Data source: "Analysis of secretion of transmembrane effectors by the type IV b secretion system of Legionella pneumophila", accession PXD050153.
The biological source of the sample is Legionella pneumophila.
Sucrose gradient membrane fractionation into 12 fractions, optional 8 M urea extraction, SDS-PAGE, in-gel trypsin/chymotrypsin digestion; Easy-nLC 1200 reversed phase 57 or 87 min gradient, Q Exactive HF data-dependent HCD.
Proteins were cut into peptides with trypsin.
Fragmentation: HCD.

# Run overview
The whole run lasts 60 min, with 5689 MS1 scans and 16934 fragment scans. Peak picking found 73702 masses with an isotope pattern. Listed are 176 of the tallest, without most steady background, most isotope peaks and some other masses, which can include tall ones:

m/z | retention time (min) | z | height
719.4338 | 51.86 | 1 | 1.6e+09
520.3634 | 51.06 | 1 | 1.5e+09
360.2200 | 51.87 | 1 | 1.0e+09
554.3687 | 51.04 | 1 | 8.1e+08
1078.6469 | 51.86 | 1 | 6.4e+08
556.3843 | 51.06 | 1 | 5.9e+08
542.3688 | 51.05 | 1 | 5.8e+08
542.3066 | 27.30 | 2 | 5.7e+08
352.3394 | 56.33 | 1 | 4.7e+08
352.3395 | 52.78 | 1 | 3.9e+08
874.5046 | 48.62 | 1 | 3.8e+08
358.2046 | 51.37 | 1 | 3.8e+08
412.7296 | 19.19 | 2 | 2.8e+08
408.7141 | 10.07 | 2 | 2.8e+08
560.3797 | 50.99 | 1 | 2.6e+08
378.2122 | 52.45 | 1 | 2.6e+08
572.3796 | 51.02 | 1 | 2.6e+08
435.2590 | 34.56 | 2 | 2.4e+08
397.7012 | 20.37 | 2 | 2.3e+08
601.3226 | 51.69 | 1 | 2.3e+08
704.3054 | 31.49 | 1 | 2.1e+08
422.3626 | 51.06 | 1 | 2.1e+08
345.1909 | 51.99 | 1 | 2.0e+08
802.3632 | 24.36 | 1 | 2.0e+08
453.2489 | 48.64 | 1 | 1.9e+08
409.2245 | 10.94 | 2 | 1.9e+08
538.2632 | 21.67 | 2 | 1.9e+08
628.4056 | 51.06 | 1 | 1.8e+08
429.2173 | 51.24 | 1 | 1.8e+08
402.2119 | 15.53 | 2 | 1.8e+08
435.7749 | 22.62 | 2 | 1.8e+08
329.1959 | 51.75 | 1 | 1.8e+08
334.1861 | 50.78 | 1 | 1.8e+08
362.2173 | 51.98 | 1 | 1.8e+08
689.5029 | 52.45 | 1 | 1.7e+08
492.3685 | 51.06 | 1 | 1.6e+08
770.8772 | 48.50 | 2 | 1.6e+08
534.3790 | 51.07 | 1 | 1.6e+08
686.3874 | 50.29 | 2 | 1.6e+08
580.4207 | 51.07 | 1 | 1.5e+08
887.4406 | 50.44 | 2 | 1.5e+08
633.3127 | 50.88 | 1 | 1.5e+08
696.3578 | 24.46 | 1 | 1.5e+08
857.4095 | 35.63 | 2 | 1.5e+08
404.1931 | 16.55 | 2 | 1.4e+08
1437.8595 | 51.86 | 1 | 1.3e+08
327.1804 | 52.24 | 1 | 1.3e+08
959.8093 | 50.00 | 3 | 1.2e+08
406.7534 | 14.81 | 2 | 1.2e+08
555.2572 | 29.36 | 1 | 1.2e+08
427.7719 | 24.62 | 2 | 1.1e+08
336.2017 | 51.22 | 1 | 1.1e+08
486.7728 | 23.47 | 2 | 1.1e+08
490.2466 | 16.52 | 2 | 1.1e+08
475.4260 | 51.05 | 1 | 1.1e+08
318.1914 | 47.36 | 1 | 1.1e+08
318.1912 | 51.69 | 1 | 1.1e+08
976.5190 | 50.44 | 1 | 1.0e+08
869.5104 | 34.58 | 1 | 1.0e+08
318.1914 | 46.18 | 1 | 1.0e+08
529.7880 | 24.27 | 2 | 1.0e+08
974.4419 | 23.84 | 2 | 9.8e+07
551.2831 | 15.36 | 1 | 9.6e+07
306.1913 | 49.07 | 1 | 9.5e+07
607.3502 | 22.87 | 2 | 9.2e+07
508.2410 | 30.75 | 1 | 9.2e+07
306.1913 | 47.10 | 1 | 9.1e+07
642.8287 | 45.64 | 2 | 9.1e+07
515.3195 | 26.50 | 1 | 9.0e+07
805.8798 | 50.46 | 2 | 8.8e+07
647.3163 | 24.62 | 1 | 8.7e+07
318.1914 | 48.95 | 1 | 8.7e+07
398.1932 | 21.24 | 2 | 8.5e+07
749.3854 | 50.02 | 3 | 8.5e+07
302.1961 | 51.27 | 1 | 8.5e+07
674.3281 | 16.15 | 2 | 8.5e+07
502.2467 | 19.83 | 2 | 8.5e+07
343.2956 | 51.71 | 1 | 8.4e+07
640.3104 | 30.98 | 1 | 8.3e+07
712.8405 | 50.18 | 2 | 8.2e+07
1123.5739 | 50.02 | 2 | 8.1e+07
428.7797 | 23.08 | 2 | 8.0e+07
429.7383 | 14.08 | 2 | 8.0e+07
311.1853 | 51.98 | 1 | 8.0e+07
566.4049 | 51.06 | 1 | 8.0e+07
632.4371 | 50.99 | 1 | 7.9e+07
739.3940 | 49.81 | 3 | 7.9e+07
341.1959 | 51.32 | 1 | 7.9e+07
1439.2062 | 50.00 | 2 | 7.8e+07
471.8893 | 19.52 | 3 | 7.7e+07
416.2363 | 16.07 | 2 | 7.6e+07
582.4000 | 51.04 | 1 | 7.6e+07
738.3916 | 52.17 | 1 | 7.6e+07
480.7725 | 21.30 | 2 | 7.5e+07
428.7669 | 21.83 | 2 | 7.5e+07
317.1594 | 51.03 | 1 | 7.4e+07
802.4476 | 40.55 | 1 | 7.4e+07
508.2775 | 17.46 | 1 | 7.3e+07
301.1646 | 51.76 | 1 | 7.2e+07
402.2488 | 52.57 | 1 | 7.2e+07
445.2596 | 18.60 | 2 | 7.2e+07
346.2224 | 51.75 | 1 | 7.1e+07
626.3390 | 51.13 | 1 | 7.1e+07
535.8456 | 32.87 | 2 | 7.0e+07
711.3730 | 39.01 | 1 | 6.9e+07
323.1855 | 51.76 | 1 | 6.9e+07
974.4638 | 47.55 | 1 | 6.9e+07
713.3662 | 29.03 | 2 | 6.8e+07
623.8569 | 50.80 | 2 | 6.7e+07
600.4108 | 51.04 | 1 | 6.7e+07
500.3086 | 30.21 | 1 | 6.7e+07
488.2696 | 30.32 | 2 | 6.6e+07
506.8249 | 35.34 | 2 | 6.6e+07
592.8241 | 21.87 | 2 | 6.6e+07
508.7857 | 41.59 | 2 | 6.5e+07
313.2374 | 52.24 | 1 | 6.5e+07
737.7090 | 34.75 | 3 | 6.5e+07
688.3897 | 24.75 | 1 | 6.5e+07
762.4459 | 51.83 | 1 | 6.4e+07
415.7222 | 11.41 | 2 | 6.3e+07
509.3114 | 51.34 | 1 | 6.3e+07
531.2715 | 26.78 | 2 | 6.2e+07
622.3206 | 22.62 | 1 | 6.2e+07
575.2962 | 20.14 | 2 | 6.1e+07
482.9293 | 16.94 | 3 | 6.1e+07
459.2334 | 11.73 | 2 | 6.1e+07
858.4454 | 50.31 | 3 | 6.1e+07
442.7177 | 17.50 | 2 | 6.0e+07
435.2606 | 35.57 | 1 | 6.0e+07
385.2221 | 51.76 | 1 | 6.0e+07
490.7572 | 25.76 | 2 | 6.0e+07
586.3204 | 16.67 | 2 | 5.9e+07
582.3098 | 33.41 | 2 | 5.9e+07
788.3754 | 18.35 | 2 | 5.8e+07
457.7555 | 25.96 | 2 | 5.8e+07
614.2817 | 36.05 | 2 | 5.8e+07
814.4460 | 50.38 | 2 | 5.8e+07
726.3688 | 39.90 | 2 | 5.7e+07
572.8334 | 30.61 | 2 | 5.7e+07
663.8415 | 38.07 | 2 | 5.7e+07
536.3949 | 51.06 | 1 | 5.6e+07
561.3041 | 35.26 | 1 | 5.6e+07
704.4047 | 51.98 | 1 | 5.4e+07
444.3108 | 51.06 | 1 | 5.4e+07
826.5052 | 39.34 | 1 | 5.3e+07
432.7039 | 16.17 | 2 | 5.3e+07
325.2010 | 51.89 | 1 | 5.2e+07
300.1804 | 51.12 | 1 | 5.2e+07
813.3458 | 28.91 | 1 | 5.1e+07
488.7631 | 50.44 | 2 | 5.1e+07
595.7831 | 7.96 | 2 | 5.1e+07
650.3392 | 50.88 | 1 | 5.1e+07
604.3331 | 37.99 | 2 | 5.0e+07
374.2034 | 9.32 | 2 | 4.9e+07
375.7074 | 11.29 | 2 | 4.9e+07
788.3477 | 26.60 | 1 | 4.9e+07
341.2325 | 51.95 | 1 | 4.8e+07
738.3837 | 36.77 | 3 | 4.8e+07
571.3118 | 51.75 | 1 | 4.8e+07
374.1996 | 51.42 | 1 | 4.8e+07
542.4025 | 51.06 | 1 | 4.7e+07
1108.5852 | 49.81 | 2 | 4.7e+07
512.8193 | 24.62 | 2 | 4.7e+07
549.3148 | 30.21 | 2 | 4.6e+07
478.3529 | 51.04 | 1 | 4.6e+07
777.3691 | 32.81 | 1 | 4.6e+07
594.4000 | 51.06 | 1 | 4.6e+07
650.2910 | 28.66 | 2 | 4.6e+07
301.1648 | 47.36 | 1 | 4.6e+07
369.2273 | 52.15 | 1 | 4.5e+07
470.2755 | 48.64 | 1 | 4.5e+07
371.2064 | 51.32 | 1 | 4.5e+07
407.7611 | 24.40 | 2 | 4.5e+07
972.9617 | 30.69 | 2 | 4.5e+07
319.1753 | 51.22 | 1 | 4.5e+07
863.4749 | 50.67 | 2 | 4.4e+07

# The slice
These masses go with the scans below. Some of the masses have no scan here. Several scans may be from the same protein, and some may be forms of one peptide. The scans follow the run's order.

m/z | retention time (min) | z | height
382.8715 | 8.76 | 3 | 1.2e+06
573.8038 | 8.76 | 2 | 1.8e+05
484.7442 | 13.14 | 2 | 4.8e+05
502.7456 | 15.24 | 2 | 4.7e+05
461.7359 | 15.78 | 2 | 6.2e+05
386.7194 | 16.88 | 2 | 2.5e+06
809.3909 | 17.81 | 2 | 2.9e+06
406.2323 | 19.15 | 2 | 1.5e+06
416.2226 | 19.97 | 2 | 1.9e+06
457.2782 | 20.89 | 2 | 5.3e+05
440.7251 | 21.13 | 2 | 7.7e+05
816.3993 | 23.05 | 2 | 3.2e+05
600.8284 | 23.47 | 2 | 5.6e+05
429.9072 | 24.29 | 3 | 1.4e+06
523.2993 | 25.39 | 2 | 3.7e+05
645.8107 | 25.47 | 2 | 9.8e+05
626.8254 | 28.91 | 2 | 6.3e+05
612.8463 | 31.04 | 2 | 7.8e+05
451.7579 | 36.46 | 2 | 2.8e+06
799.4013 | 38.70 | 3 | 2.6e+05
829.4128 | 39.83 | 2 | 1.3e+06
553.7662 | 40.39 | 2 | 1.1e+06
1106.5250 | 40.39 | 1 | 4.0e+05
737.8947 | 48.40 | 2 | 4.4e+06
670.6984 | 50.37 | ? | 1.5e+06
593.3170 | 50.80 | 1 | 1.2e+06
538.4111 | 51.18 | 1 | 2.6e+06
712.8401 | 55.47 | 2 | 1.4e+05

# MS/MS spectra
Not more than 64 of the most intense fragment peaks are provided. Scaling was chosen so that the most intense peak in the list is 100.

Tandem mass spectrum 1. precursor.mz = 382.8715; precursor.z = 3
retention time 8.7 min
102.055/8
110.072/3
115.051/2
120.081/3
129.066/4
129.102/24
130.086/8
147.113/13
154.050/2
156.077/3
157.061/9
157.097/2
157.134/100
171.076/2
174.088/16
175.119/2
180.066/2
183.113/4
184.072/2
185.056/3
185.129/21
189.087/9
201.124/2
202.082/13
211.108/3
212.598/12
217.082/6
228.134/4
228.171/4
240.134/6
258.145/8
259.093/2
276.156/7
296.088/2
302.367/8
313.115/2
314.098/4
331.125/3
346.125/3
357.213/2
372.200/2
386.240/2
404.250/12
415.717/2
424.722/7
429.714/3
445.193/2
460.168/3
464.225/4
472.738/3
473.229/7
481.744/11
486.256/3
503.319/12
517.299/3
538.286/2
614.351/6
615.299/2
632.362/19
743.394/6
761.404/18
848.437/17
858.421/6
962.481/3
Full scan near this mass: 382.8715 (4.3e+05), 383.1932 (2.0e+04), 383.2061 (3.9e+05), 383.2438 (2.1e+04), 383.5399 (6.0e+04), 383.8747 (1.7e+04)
Peak identities:
- y1 +K, 147.113
- y2 +E, 276.156
- y3 +K, 404.250
- y4 +V, 503.319
- y5 +E, 632.362
- y6 +E, 761.404
- y7 +S, 848.437
- y7(2+), 424.722
- y8 +N, 962.481
- y8(2+), 481.744
- y9(2+) +L, 538.286
- b2 +AL, 185.129
- y1-18, 129.102
- y1-17, 130.086
- y2-18, 258.145
- y3-18, 386.240
- y5-18, 614.351
- y6-18, 743.394
- y6-18(2+), 372.200
- y7-18(2+), 415.717
- y8-18(2+), 472.738
- y8-17(2+), 473.229
- a2, 157.134
- internal-NS-28, 174.088
- internal-NS-18, 184.072
- internal-SE-28, 189.087
- internal-NS, 202.082
- internal-SE, 217.082
- internal-LN, 228.134
- internal-VK, 228.171
- internal-EE, 259.093
- internal-NSE-18, 313.115
- internal-NSE, 331.125
- internal-SEE, 346.125
- internal-EVK, 357.213
- internal-SEEV, 445.193
- internal-NSEE, 460.168
- internal-EEVK, 486.256
- imm(E), 102.055
Call: ALNSEEVKEK, 0.99
From: MetQ/NlpA family lipoprotein (C3928_09225, A0A2S6EYH5)

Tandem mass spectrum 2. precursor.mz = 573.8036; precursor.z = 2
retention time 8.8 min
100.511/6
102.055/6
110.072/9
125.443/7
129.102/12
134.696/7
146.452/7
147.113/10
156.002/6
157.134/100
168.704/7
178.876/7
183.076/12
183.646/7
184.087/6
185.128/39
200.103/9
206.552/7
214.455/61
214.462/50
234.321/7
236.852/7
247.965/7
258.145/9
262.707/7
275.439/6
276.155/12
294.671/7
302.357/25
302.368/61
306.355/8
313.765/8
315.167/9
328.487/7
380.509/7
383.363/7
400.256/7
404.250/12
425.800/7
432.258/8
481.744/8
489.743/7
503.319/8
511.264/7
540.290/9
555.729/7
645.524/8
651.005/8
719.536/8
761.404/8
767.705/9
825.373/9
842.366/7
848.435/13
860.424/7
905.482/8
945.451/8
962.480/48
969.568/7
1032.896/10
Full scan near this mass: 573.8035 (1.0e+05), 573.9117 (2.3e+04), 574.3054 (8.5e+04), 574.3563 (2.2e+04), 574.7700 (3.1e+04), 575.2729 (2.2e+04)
The same neutral mass as scan 1, at another charge and at about the same time. Recurring here: scan 1's y1, y2, y3, y4, y6, y7, y8 and y8(2+).
Peak identities:
- y1 +K, 147.113
- y2 +E, 276.155
- y3 +K, 404.250
- y4 +V, 503.319
- y6 +EE, 761.404
- y7 +S, 848.435
- y8 +N, 962.480
- y8(2+), 481.744
- b2 +AL, 185.128
- y1-18, 129.102
- y2-18, 258.145
- y8-17, 945.451
- a2, 157.134
- internal-LNS, 315.167
- imm(E), 102.055
Call: ALNSEEVKEK, 0.99
From: MetQ/NlpA family lipoprotein (C3928_09225, A0A2S6EYH5)

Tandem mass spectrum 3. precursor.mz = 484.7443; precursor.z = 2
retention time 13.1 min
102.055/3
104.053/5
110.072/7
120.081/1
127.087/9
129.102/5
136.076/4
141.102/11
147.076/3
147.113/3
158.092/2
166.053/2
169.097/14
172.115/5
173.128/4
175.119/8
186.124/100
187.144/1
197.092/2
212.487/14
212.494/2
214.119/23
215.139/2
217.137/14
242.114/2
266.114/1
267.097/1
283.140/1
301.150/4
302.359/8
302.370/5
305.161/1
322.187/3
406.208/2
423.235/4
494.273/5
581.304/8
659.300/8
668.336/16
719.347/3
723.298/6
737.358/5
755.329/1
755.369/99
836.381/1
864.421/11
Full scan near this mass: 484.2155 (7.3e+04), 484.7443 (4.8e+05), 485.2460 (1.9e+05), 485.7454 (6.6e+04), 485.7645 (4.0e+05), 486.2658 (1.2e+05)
Peak identities:
- y1 +R, 175.119
- y2 +F, 322.187
- y3 +T, 423.235
- y4 +A, 494.273
- y5 +S, 581.304
- y6 +S, 668.336
- y7 +S, 755.369
- b2 +NV, 214.119
- b3 +S, 301.150
- y1-17, 158.092
- y2-17, 305.161
- y3-17, 406.208
- y7-18, 737.358
- b2-17, 197.092
- b3-18, 283.140
- a2, 186.124
- imm(F), 120.081
Call: NVSSSATFR, 0.99
From: TerC family protein (JBJ86_03185, A0AAN5PG63)

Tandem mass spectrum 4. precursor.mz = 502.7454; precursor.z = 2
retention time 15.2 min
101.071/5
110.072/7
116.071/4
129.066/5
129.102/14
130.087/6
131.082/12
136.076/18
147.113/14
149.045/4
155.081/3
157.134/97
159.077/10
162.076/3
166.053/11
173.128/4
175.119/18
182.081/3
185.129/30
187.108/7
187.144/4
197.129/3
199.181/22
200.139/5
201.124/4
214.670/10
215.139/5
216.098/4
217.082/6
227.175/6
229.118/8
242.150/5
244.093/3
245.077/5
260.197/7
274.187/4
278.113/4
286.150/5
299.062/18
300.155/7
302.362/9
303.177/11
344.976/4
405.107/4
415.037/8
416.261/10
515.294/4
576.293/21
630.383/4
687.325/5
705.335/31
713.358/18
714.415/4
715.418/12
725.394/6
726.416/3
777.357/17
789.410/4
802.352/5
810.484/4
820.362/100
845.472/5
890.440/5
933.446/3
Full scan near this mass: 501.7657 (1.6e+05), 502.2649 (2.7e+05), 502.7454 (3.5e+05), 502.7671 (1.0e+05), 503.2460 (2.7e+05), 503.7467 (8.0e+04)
Peak identities:
- y1 +R, 175.119
- y2 +Q, 303.177
- y3 +I, 416.261
- y4 +C[+57.0215], 576.293
- y5 +E, 705.335
- y6 +D, 820.362
- y7 +L, 933.446
- b2 +AL, 185.129
- b3 +D, 300.155
- y2-17, 286.150
- y5-18, 687.325
- y6-18, 802.352
- a2, 157.134
- internal-LD-28, 201.124
- internal-DE-28, 217.082
- internal-LD, 229.118
- internal-IQ, 242.150
- internal-DE, 245.077
- internal-DEC[+57.0215], 405.107
- imm(Q), 101.071
Call: ALDEC[+57.0215]IQR, 0.99
From: Dot/Icm T4SS effector AnkH/LegA3 (ankH, A0AAN5R5C6)

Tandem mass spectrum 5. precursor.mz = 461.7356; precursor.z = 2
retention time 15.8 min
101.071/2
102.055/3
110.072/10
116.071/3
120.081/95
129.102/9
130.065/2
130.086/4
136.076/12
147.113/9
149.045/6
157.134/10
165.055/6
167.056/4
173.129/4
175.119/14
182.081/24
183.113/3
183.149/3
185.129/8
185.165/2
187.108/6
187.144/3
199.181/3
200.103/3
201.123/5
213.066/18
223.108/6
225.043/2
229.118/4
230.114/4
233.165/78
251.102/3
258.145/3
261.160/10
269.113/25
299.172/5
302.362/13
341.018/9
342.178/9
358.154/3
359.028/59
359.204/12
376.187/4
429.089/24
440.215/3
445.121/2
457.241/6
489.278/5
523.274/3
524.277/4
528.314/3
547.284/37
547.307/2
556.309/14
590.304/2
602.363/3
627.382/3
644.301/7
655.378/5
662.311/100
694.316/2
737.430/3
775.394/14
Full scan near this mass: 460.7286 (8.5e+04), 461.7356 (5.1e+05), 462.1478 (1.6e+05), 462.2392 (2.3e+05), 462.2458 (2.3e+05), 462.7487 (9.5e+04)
Peak identities:
- y1 +R, 175.119
- y3 +PS, 359.204
- y5 +ST, 547.284
- y6 +D, 662.311
- y7 +L, 775.394
- b2 +FL, 261.160
- b3 +D, 376.187
- y3-17, 342.178
- y6-18, 644.301
- a2, 233.165
- internal-LD-28, 201.123
- internal-LD, 229.118
- imm(F), 120.081
Call: FLDSTPSR, 0.70
From: Dot/Icm T4SS effector (NCTC12000_02396, A0A378KF35), if the peptide is right

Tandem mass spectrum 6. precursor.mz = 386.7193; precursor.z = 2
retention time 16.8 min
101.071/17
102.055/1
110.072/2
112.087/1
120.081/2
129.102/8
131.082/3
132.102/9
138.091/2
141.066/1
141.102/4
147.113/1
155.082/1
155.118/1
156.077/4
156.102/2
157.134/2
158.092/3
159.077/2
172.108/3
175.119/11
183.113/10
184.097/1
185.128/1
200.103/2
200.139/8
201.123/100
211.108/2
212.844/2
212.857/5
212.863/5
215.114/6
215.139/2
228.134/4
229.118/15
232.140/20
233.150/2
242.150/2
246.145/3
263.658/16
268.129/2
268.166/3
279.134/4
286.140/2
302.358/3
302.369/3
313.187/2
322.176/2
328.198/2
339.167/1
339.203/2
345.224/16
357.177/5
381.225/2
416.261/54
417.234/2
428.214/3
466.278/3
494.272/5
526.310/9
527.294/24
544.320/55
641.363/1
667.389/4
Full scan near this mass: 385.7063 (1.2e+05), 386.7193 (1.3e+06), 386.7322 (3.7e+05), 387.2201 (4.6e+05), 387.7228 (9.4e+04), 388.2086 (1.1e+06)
Peak identities:
- y1 +R, 175.119
- y2 +G, 232.140
- y3 +I, 345.224
- y4 +A, 416.261
- y5 +Q, 544.320
- b2 +DL, 229.118
- b3 +Q, 357.177
- b4 +A, 428.214
- y1-17, 158.092
- y2-17, 215.114
- y3-17, 328.198
- y5-17, 527.294
- b2-18, 211.108
- b3-18, 339.167
- a2, 201.123
- internal-AI-28, 157.134
- internal-QA-28, 172.108
- internal-AI, 185.128
- internal-QA, 200.103
- internal-LQ, 242.150
- internal-LQA, 313.187
- imm(Q), 101.071
- imm(R-17), 112.087
Call: DLQAIGR, 0.99
From: MetQ/NlpA family lipoprotein (C3928_09225, A0A2S6EYH5)

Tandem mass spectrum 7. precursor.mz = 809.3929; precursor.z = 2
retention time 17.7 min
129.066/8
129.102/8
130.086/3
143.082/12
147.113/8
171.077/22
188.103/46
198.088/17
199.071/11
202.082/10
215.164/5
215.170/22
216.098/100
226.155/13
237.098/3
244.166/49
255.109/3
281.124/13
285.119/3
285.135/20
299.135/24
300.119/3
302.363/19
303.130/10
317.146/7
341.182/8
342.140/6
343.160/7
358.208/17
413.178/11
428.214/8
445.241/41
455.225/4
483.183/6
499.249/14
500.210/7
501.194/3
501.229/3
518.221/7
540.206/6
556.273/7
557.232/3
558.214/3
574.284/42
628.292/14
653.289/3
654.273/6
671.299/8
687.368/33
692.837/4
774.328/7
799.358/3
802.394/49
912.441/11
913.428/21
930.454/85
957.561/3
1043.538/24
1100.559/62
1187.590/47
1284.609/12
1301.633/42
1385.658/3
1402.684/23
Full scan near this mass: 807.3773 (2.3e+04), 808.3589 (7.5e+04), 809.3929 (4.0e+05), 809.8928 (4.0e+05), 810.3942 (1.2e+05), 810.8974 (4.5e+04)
Peak identities:
- y1 +K, 147.113
- y2 +P, 244.166
- y3 +N, 358.208
- y4 +S, 445.241
- y5 +E, 574.284
- y6 +I, 687.368
- y7 +D, 802.394
- y8 +Q, 930.454
- y9 +I, 1043.538
- y10 +G, 1100.559
- y11 +S, 1187.590
- y12 +N, 1301.633
- y13 +T, 1402.684
- b2 +NT, 216.098
- b3 +T, 317.146
- b5 +NS, 518.221
- y1-18, 129.102
- y1-17, 130.086
- y2-18, 226.155
- y3-17, 341.182
- y4-17, 428.214
- y5-18, 556.273
- y8-18, 912.441
- y8-17, 913.428
- y12-17, 1284.609
- y13-17, 1385.658
- y13-18(2+), 692.837
- b2-18, 198.088
- b2-17, 199.071
- b3-18, 299.135
- b3-17, 300.119
- b4-18, 413.178
- b5-18, 500.210
- b5-17, 501.194
- b6-18, 557.232
- b6-17, 558.214
- b7-17, 671.299
- b8-17, 799.358
- a2, 188.103
- internal-NS, 202.082
- internal-TNS-18, 285.119
- internal-TNS, 303.130
Call: NTTNSGIQDIESNPK, 0.99
From: MetQ/NlpA family lipoprotein (C3928_09225, A0A2S6EYH5)

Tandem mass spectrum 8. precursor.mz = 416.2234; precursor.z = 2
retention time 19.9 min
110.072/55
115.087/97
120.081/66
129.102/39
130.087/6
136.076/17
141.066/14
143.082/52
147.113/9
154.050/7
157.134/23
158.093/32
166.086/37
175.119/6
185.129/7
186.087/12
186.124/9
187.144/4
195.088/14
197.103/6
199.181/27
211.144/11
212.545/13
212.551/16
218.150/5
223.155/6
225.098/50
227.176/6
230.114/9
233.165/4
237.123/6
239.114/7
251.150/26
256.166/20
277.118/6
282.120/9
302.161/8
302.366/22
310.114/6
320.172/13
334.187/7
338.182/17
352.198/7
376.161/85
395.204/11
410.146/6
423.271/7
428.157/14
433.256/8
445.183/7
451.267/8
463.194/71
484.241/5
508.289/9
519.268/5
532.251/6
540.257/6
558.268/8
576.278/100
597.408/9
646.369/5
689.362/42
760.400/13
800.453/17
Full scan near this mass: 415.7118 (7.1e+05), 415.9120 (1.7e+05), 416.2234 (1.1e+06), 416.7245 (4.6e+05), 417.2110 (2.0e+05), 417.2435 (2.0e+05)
Peak identities:
- y3 +HGY, 376.161
- y4 +S, 463.194
- y5 +L, 576.278
- y6 +I, 689.362
- y7 +A, 760.400
- b2 +AA, 143.082
- b3 +I, 256.166
- y4-18, 445.183
- y5-18, 558.268
- a2, 115.087
- internal-AI-28, 157.134
- internal-AI, 185.129
- internal-HG, 195.088
- internal-SH-28, 197.103
- internal-IL-28, 199.181
- internal-SH, 225.098
- internal-IL, 227.176
- internal-SHG, 282.120
- internal-LSH-18, 320.172
- internal-LSH, 338.182
- internal-LSHG, 395.204
- internal-ILSH, 451.267
- imm(H), 110.072
- imm(Y), 136.076
Call: AAILSHGY, 0.99
From: MetQ/NlpA family lipoprotein (C3928_09225, A0A2S6EYH5)

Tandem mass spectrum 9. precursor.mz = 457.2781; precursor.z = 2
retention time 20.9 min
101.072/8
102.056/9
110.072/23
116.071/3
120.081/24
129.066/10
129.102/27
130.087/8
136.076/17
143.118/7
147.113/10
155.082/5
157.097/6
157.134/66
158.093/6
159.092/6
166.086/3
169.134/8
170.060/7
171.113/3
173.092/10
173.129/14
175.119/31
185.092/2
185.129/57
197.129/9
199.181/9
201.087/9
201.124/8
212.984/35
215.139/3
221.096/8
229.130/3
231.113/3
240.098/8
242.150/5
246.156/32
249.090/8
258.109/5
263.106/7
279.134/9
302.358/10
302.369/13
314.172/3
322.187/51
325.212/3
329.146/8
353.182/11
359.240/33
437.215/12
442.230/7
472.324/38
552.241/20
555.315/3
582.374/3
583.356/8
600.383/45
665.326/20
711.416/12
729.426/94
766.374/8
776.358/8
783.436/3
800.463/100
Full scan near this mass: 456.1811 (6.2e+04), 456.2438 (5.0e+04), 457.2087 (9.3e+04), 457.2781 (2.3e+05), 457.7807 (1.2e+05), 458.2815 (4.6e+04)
Peak identities:
- y1 +R, 175.119
- y2 +A, 246.156
- y3 +I, 359.240
- y4 +L, 472.324
- y5 +Q, 600.383
- y6 +E, 729.426
- y7 +A, 800.463
- b2 +IA, 185.129
- b3 +E, 314.172
- b4 +Q, 442.230
- b5 +L, 555.315
- y1-17, 158.093
- y2-17, 229.130
- y5-17, 583.356
- y6-18, 711.416
- y7-17, 783.436
- a2, 157.134
- internal-AE-28, 173.092
- internal-AE, 201.087
- internal-EQ-18, 240.098
- internal-QL, 242.150
- internal-EQ, 258.109
- internal-AEQ, 329.146
- imm(Q), 101.072
- imm(E), 102.056
Call: IAEQLIAR, 0.99
From: Dot/Icm T4SS effector AnkH/LegA3 (ankH, A0AAN5R5C6)

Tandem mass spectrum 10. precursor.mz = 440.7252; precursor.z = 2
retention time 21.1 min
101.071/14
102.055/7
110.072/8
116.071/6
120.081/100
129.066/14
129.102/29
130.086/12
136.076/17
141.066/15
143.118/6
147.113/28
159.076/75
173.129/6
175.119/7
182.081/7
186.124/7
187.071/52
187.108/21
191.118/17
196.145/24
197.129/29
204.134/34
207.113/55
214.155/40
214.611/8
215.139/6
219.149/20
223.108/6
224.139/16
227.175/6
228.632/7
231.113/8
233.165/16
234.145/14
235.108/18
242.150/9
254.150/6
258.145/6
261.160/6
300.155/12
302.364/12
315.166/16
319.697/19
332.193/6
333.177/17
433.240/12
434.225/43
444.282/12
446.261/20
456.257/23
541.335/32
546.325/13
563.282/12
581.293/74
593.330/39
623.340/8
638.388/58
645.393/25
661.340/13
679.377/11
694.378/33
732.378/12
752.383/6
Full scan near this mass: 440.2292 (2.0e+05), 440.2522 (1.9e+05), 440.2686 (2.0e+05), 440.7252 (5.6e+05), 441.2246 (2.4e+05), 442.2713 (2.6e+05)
Peak identities:
- y1 +K, 147.113
- y2 +G, 204.134
- y3 +E, 333.177
- y4 +T, 434.225
- y5 +F, 581.293
- y6 +L, 694.378
- b2 +DA, 187.071
- b3 +L, 300.155
- y1-18, 129.102
- y1-17, 130.086
- y2-18, 186.124
- y2-17, 187.108
- y3-18, 315.166
- y5-18, 563.282
- a2, 159.076
- internal-LF-28, 233.165
- internal-LF, 261.160
- imm(E), 102.055
- imm(F), 120.081
Call: DALFTEGK, 0.99
From: MetQ/NlpA family lipoprotein (C3928_09225, A0A2S6EYH5)

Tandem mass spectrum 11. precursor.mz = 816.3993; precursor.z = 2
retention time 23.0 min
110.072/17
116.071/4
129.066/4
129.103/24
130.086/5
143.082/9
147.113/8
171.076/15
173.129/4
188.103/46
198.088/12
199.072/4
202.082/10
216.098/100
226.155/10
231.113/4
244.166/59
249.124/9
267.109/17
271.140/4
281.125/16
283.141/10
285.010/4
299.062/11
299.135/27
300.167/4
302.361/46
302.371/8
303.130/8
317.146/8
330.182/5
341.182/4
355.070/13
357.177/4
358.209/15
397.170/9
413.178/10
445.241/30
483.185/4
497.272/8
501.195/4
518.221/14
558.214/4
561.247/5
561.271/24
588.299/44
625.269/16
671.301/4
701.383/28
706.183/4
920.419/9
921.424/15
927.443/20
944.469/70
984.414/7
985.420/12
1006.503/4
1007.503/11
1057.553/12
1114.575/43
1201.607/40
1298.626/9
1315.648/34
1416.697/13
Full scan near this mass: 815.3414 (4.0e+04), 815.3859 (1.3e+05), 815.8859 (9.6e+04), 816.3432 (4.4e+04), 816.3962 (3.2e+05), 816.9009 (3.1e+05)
Against scan 7, the neutral mass is about 14.01 Da heavier. Recurring here: that scan's b2, b3, b5, y1, y2, y3 and y4. Moved by the same mass: scan 7's y5 to 588.299, y6 to 701.383, y8 to 944.469, y9 to 1057.553, y10 to 1114.575.
Peak identities:
- y1 +K, 147.113
- y2 +P, 244.166
- y3 +N, 358.209
- y4 +S, 445.241
- y5 +E[+14.0157], 588.299
- y6 +I, 701.383
- y8 +QD, 944.469
- y9 +I, 1057.553
- y10 +G, 1114.575
- y11 +S, 1201.607
- y12 +N, 1315.648
- y13 +T, 1416.697
- b2 +NT, 216.098
- b3 +T, 317.146
- b5 +NS, 518.221
- y1-18, 129.103
- y1-17, 130.086
- y2-18, 226.155
- y3-17, 341.182
- y8-17, 927.443
- y12-17, 1298.626
- b2-18, 198.088
- b2-17, 199.072
- b3-18, 299.135
- b4-18, 413.178
- b5-17, 501.195
- b6-17, 558.214
- b7-17, 671.301
- a2, 188.103
- internal-NS, 202.082
- internal-TNS, 303.130
- internal-IQD, 357.177
Call: NTTNSGIQDIE[+14.0157]SNPK, 0.90
From: MetQ/NlpA family lipoprotein (C3928_09225, A0A2S6EYH5)

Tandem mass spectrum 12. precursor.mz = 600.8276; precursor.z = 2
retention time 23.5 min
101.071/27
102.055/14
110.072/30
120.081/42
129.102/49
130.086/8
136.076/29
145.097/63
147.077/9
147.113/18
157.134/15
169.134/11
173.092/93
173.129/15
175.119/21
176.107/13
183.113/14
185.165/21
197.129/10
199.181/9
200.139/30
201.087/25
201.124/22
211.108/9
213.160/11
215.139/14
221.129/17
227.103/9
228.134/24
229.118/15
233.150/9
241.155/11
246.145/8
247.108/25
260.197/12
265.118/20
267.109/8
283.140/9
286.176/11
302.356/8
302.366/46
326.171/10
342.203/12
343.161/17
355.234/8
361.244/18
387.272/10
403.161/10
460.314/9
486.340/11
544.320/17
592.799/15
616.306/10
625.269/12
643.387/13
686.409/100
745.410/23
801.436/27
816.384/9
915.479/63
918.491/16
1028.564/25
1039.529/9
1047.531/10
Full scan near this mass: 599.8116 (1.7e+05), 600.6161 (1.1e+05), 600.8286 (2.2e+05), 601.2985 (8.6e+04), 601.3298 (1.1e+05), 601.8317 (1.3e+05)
Peak identities:
- y1 +K, 147.113
- y2 +L, 260.197
- y3 +T, 361.244
- y4 +V, 460.314
- y6 +PE, 686.409
- y7 +D, 801.436
- y8 +N, 915.479
- y9 +I, 1028.564
- b2 +TA, 173.092
- b3 +I, 286.176
- y1-18, 129.102
- y1-17, 130.086
- a2, 145.097
- internal-PEV, 326.171
- internal-IND, 343.161
- imm(E), 102.055
Call: TAINDPEVTLK, 0.99
From: M20/M25/M40 family metallo-hydrolase (JBJ86_07035, A0AAN5PGR4)

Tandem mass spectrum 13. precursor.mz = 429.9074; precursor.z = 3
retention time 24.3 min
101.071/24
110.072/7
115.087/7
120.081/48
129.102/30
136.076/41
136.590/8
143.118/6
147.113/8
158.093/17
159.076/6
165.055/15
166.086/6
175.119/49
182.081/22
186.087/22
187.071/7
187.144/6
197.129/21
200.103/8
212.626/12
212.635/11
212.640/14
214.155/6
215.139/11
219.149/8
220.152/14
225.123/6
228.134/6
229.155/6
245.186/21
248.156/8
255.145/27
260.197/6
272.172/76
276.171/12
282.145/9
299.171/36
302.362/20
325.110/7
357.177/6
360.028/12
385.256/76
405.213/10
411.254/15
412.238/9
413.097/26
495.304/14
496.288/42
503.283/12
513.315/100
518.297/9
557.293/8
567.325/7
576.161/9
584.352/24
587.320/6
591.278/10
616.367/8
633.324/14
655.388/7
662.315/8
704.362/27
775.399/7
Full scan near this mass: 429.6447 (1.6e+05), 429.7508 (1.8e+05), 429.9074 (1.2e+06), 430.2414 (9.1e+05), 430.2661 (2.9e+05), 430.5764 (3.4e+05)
Peak identities:
- y1 +R, 175.119
- y2 +P, 272.172
- y2(2+), 136.590
- y3 +L, 385.256
- y4 +Q, 513.315
- y5 +A, 584.352
- y6 +A, 655.388
- b2 +FK, 276.171
- b3 +E, 405.213
- b4 +I, 518.297
- b5 +D, 633.324
- b6 +A, 704.362
- b7 +A, 775.399
- y1-17, 158.093
- y2-17, 255.145
- y4-18, 495.304
- y4-17, 496.288
- y5-17, 567.325
- internal-DA-28, 159.076
- internal-DA, 187.071
- internal-AQ, 200.103
- imm(Q), 101.071
- imm(F), 120.081
Call: FKEIDAAQLPR, 0.99
From: MetQ/NlpA family lipoprotein (C3928_09225, A0A2S6EYH5)

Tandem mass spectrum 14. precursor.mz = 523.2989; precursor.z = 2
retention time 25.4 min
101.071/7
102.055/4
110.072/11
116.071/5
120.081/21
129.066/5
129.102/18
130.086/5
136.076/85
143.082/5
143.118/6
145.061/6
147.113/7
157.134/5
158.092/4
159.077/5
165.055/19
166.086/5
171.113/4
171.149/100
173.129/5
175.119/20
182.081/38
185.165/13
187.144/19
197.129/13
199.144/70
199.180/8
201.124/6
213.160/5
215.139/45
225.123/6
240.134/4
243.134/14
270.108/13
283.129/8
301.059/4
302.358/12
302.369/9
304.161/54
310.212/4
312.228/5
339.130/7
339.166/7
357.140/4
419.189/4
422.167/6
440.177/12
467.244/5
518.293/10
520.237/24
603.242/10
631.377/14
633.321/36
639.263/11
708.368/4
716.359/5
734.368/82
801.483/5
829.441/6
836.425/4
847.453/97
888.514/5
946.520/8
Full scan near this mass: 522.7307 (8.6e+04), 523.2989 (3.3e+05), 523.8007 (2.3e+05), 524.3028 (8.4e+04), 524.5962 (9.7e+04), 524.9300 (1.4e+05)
Peak identities:
- y1 +R, 175.119
- y2 +E, 304.161
- y3 +D, 419.189
- y4 +T, 520.237
- y5 +L, 633.321
- y6 +T, 734.368
- y7 +I, 847.453
- y8 +V, 946.520
- b2 +VV, 199.144
- b3 +I, 312.228
- y1-17, 158.092
- y6-18, 716.359
- y7-18, 829.441
- a2, 171.149
- internal-VI-28, 185.165
- internal-IT-28, 187.144
- internal-IT-18, 197.129
- internal-VI, 213.160
- internal-IT, 215.139
- imm(E), 102.055
Call: VVITLTDER, 0.99
From: 6-phosphogluconolactonase (pgl, Q5ZYF5)

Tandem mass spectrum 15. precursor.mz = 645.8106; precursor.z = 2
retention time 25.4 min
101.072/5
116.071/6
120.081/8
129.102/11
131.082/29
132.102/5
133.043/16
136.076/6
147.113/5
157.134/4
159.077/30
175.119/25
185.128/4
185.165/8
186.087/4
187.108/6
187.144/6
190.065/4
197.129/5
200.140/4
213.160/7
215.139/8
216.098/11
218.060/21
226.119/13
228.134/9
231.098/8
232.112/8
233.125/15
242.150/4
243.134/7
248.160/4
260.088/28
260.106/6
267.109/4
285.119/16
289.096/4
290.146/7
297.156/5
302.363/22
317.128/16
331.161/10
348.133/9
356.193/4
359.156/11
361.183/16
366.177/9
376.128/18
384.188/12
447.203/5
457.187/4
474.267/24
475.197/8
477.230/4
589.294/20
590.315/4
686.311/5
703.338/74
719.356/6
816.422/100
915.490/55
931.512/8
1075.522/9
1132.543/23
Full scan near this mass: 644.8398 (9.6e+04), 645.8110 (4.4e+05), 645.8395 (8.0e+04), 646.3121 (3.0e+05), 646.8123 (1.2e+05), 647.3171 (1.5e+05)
Peak identities:
- y1 +R, 175.119
- y2 +D, 290.146
- y3 +A, 361.183
- y4 +I, 474.267
- y5 +D, 589.294
- y6 +N, 703.338
- y7 +I, 816.422
- y8 +V, 915.490
- y9 +C[+57.0215], 1075.522
- y10 +G, 1132.543
- b2 +SA, 159.077
- b3 +G, 216.098
- b4 +C[+57.0215], 376.128
- b5 +V, 475.197
- y6-17, 686.311
- b5-18, 457.187
- a2, 131.082
- a4, 348.133
- a5, 447.203
- internal-IA-28, 157.134
- internal-IA, 185.128
- internal-VI-28, 185.165
- internal-GC[+57.0215]-28, 190.065
- internal-IN-28, 200.140
- internal-VI, 213.160
- internal-GC[+57.0215], 218.060
- internal-IN, 228.134
- internal-C[+57.0215]V-28, 232.112
- internal-C[+57.0215]V, 260.106
- internal-AGC[+57.0215], 289.096
- internal-GC[+57.0215]V, 317.128
- imm(C(cam)), 133.043
Call: SAGC[+57.0215]VINDIADR, 0.99
From: 4-hydroxybenzoate octaprenyltransferase (ubiA, Q5ZVL0)

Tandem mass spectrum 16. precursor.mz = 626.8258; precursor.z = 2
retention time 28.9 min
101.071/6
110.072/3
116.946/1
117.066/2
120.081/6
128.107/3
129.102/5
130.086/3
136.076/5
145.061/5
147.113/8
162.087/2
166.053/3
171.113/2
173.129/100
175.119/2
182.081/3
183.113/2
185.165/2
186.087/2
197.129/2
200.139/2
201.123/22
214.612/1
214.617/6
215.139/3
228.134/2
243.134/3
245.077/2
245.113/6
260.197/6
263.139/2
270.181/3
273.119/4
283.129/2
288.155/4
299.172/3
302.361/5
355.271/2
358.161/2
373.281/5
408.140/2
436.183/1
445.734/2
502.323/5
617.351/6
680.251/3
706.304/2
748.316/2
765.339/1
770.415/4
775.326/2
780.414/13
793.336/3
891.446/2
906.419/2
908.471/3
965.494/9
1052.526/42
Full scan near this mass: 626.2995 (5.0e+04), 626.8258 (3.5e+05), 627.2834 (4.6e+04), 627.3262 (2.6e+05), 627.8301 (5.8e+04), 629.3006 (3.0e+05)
Peak identities:
- y1 +K, 147.113
- y2 +L, 260.197
- y3 +I, 373.281
- y4 +E, 502.323
- y5 +D, 617.351
- y6 +Y, 780.414
- y7 +Q, 908.471
- y8 +G, 965.494
- y9 +S, 1052.526
- b2 +SI, 201.123
- b3 +S, 288.155
- y1-18, 129.102
- y1-17, 130.086
- y3-18, 355.271
- y7-17, 891.446
- y7-18(2+), 445.734
- b2-18, 183.113
- a2, 173.129
- internal-SG-28, 117.066
- internal-SG, 145.061
- internal-GQ, 186.087
- internal-EI-28, 215.139
- internal-EI, 243.134
- internal-DE, 245.077
- internal-SGQ, 273.119
- internal-DEI, 358.161
- internal-YDE, 408.140
- internal-SGQY, 436.183
- imm(Q), 101.071
- imm(Y), 136.076
Call: SISGQYDEILK, 0.99
From: Dot/Icm T4SS effector (NCTC12000_02396, A0A378KF35)

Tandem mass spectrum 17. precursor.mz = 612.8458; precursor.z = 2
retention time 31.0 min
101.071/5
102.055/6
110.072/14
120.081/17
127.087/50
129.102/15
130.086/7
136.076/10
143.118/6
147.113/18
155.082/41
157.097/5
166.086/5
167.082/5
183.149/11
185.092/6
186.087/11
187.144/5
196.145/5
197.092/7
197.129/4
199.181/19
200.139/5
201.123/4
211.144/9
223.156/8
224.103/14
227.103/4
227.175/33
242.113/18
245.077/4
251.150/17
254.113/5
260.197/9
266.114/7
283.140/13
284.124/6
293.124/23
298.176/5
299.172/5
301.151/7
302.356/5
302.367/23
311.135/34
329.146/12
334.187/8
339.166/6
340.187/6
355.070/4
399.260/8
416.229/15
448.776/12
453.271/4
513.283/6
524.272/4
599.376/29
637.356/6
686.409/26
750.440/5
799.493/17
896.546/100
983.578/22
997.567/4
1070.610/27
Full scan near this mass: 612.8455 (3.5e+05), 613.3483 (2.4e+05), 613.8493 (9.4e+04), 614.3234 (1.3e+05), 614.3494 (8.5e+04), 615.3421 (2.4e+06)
Peak identities:
- y1 +K, 147.113
- y2 +L, 260.197
- y5 +PEI, 599.376
- y6 +S, 686.409
- y7 +L, 799.493
- y8 +P, 896.546
- y8(2+), 448.776
- y9 +S, 983.578
- y10 +S, 1070.610
- b2 +GP, 155.082
- b3 +S, 242.113
- b4 +S, 329.146
- y1-18, 129.102
- y1-17, 130.086
- b3-18, 224.103
- b4-18, 311.135
- a2, 127.087
- a4, 301.151
- internal-PS-28, 157.097
- internal-PS-18, 167.082
- internal-PL-28, 183.149
- internal-PS, 185.092
- internal-IL-28, 199.181
- internal-LS, 201.123
- internal-PL, 211.144
- internal-PE, 227.103
- internal-IL, 227.175
- internal-SPL, 298.176
- internal-PEI, 340.187
- internal-PEIL, 453.271
- internal-PLSPE, 524.272
- internal-PLSPEI, 637.356
- imm(E), 102.055
Call: GPSSPLSPEILK, 0.99
From: M20/M25/M40 family metallo-hydrolase (JBJ86_07035, A0AAN5PGR4)

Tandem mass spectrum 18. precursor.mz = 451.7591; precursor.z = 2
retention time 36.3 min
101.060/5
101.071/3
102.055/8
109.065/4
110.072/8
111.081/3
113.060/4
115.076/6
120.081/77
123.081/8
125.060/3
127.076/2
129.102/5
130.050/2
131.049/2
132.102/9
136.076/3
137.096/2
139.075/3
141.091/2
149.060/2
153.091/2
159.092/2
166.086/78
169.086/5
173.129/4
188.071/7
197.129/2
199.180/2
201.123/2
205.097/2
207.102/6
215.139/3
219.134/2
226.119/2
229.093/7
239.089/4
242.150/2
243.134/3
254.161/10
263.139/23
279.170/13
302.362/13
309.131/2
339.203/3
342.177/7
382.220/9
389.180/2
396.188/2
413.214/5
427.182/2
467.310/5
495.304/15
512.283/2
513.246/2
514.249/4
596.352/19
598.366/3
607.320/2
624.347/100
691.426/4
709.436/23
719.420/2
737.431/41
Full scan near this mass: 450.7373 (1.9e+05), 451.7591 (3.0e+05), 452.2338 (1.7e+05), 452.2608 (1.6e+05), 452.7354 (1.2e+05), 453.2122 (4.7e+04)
Peak identities:
- y1 +F, 166.086
- y2 +L, 279.170
- b2 +RP, 254.161
- b3 +Q, 382.220
- b4 +L, 495.304
- b5 +E, 624.347
- b6 +L, 737.431
- b5-17, 607.320
- b6-18, 719.420
- a4, 467.310
- a5, 596.352
- a6, 709.436
- internal-LE-28, 215.139
- internal-PQ, 226.119
- internal-QL, 242.150
- internal-LE, 243.134
- internal-PQL, 339.203
- imm(Q), 101.071
- imm(E), 102.055
- imm(F), 120.081
Call: RPQLELF, 0.95
From: MetQ/NlpA family lipoprotein (C3928_09225, A0A2S6EYH5)

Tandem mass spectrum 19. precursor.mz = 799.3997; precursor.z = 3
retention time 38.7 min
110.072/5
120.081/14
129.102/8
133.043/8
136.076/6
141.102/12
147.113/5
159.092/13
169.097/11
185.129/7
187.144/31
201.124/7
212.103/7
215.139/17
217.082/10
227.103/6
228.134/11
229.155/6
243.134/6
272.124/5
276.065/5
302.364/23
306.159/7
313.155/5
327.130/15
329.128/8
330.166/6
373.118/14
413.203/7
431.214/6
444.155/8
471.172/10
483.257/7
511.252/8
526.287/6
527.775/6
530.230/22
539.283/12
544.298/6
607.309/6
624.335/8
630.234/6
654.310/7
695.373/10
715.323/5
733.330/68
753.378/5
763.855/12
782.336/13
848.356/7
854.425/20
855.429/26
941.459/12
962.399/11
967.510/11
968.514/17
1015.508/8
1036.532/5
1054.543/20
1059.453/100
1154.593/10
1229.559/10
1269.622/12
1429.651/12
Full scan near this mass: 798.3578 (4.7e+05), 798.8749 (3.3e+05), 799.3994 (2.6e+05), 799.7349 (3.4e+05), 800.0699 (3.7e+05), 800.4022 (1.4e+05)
Peak identities:
- y2 +MR, 306.159
- y6, 733.330
- y7 +D, 848.356
- y8 +N, 962.399
- y9 +P, 1059.453
- y9(2+), 530.230
- y11 +AV, 1229.559
- b2 +TL, 215.139
- b4 +SE, 431.214
- b5 +L, 544.298
- b9, 941.459
- b10 +I, 1054.543
- y6-18, 715.323
- b4-18, 413.203
- b5-18, 526.287
- b10-18, 1036.532
- a2, 187.144
- internal-IA, 185.129
- internal-LS, 201.124
- internal-PN, 212.103
- internal-SE, 217.082
- internal-PE, 227.103
- internal-EL, 243.134
- internal-PND, 327.130
- internal-LSE, 330.166
- internal-PENGI, 511.252
- internal-PENGII, 624.335
Call: TLSELPENGIIAVPNDPSNEMR, 0.50 / TLSELPENGLIAVPNDPSNEMR, 0.50
Leucine and isoleucine cannot be told apart here.
From: MetQ/NlpA family lipoprotein (C3928_09225, A0A2S6EYH5)
Probably co-isolated: APC[+57.0215]DWITVDTGSFK, charge 2, m/z 798.87; its peaks: y1 147.113, b2 169.097, b3 329.128, b4 444.155, y5 539.283, b5 630.234, y6 654.310, y7 753.378, y8 854.425, y9 967.510

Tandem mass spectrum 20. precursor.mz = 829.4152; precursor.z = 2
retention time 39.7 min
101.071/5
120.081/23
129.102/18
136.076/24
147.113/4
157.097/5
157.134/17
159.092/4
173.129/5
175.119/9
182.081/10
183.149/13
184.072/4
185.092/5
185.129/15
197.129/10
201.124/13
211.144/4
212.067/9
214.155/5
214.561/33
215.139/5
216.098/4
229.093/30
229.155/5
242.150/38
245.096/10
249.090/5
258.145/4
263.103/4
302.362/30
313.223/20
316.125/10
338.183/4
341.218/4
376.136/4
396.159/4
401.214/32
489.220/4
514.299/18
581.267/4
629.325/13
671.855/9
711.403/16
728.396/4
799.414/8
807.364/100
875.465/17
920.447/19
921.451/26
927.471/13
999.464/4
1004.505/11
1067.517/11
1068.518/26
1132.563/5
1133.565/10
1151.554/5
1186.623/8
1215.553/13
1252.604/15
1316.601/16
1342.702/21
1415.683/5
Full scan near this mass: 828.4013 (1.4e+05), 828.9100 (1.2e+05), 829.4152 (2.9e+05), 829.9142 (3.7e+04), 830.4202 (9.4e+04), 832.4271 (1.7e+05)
Peak identities:
- y1 +R, 175.119
- y3 +PE, 401.214
- y4 +I, 514.299
- y5 +D, 629.325
- y6 +V, 728.396
- y7 +F, 875.465
- y8 +E, 1004.505
- y9 +Q, 1132.563
- y11 +PI, 1342.702
- y11(2+), 671.855
- b2 +NN, 229.093
- b3 +S, 316.125
- b2-17, 212.067
- imm(Q), 101.071
- imm(F), 120.081
Call: NNSPIQEFVDIPER, 0.99
From: Dot/Icm T4SS effector (NCTC12000_02396, A0A378KF35)

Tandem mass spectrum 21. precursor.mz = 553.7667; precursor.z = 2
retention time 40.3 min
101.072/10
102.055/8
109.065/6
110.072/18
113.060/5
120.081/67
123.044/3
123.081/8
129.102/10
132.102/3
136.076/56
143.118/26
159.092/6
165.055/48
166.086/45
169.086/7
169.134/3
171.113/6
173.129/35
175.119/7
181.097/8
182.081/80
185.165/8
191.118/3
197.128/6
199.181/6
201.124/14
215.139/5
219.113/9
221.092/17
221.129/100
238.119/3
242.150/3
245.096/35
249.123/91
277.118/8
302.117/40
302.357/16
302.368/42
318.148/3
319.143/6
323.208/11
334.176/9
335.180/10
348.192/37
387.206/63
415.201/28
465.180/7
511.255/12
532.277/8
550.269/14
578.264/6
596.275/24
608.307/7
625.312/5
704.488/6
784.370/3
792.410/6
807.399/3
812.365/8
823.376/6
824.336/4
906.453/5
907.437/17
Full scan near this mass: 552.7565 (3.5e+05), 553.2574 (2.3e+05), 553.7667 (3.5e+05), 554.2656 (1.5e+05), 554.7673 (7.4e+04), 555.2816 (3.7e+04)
Peak identities:
- y1 +Y, 182.081
- y5, 596.275
- b2 +TF, 249.123
- b3 +V, 348.192
- b4 +Y, 511.255
- b5 +P, 608.307
- b7 +M[+15.9949]G, 812.365
- y3-18, 334.176
- y5-64, 532.277
- b8-18, 907.437
- a2, 221.129
- a7, 784.370
- internal-GI-28, 143.118
- internal-GI, 171.113
- internal-PM[+15.9949], 245.096
- internal-PM[+15.9949]G, 302.117
- internal-M[+15.9949]GI, 318.148
- internal-PM[+15.9949]GI, 415.201
- internal-YPM[+15.9949]G, 465.180
- imm(F), 120.081
- imm(Y), 136.076
Call: TFVYPM[+15.9949]GIY, 0.99
From: MetQ/NlpA family lipoprotein (C3928_09225, A0A2S6EYH5)

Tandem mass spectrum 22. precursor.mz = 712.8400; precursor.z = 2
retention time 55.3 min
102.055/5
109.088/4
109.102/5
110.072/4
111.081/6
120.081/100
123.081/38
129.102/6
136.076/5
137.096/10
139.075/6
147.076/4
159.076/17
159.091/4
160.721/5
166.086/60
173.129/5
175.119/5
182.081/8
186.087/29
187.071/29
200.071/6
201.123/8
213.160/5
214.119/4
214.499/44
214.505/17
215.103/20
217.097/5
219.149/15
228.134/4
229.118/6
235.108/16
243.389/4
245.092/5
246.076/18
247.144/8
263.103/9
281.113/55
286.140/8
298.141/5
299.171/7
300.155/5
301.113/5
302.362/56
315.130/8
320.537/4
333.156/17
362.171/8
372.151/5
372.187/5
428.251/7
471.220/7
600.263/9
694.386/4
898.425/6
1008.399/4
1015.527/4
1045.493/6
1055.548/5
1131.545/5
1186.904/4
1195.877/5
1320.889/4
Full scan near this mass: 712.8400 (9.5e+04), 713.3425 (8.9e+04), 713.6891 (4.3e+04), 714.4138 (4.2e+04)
Peak identities: no assignments
Call: no reliable match

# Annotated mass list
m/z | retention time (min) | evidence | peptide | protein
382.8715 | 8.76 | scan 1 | ALNSEEVKEK | MetQ/NlpA family lipoprotein (A0A2S6EYH5)
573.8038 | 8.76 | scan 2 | ALNSEEVKEK | MetQ/NlpA family lipoprotein (A0A2S6EYH5)
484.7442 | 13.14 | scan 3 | NVSSSATFR | TerC family protein (A0AAN5PG63)
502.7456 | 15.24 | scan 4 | ALDEC[+57.0215]IQR | ankH
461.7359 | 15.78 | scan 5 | FLDSTPSR (uncertain) | Dot/Icm T4SS effector (A0A378KF35), if the peptide is right
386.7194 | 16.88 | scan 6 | DLQAIGR | MetQ/NlpA family lipoprotein (A0A2S6EYH5)
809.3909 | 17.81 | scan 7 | NTTNSGIQDIESNPK | MetQ/NlpA family lipoprotein (A0A2S6EYH5)
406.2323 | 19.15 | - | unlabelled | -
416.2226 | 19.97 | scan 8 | AAILSHGY | MetQ/NlpA family lipoprotein (A0A2S6EYH5)
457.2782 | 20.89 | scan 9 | IAEQLIAR | ankH
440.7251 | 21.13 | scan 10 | DALFTEGK | MetQ/NlpA family lipoprotein (A0A2S6EYH5)
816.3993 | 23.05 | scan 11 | NTTNSGIQDIE[+14.0157]SNPK | MetQ/NlpA family lipoprotein (A0A2S6EYH5)
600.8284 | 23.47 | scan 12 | TAINDPEVTLK | M20/M25/M40 family metallo-hydrolase (A0AAN5PGR4)
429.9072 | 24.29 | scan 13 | FKEIDAAQLPR | MetQ/NlpA family lipoprotein (A0A2S6EYH5)
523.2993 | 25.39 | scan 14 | VVITLTDER | pgl
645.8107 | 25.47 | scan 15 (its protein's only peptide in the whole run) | SAGC[+57.0215]VINDIADR | ubiA (rests on one peptide)
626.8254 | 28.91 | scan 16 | SISGQYDEILK | Dot/Icm T4SS effector (A0A378KF35)
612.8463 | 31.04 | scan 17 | GPSSPLSPEILK | M20/M25/M40 family metallo-hydrolase (A0AAN5PGR4)
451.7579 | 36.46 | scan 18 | RPQLELF | MetQ/NlpA family lipoprotein (A0A2S6EYH5)
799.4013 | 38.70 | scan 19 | TLSELPENGIIAVPNDPSNEMR (I or L uncertain) | MetQ/NlpA family lipoprotein (A0A2S6EYH5)
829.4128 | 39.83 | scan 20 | NNSPIQEFVDIPER | Dot/Icm T4SS effector (A0A378KF35)
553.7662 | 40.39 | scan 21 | TFVYPM[+15.9949]GIY | MetQ/NlpA family lipoprotein (A0A2S6EYH5)
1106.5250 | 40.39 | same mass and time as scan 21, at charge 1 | TFVYPM[+15.9949]GIY | MetQ/NlpA family lipoprotein (A0A2S6EYH5)
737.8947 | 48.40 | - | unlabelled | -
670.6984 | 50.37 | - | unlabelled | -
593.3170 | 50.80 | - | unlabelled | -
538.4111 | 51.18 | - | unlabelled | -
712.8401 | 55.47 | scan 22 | unlabelled | -

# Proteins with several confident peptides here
- Scans 1, 2, 6, 7, 8, 10, 11, 13, 18, 19 and 21: 9 peptides of MetQ/NlpA family lipoprotein (C3928_09225, A0A2S6EYH5). These scans cover residues 90-113, 119-140, 155-169, 173-183, 208-215, 232-238 and 241-250 of its 263 residues.
- Scans 4 and 9: 2 peptides of Dot/Icm T4SS effector AnkH/LegA3 (ankH, A0AAN5R5C6). These scans cover residues 47-54 and 368-375 of its 467 residues.
- Scans 12 and 17: 2 peptides of M20/M25/M40 family metallo-hydrolase (JBJ86_07035, A0AAN5PGR4). These scans cover residues 364-374 and 382-393 of its 475 residues.
- Scans 16 and 20: 2 peptides of Dot/Icm T4SS effector (NCTC12000_02396, A0A378KF35). These scans cover residues 337-347 and 510-523 of its 744 residues. Scan 5 may belong here too.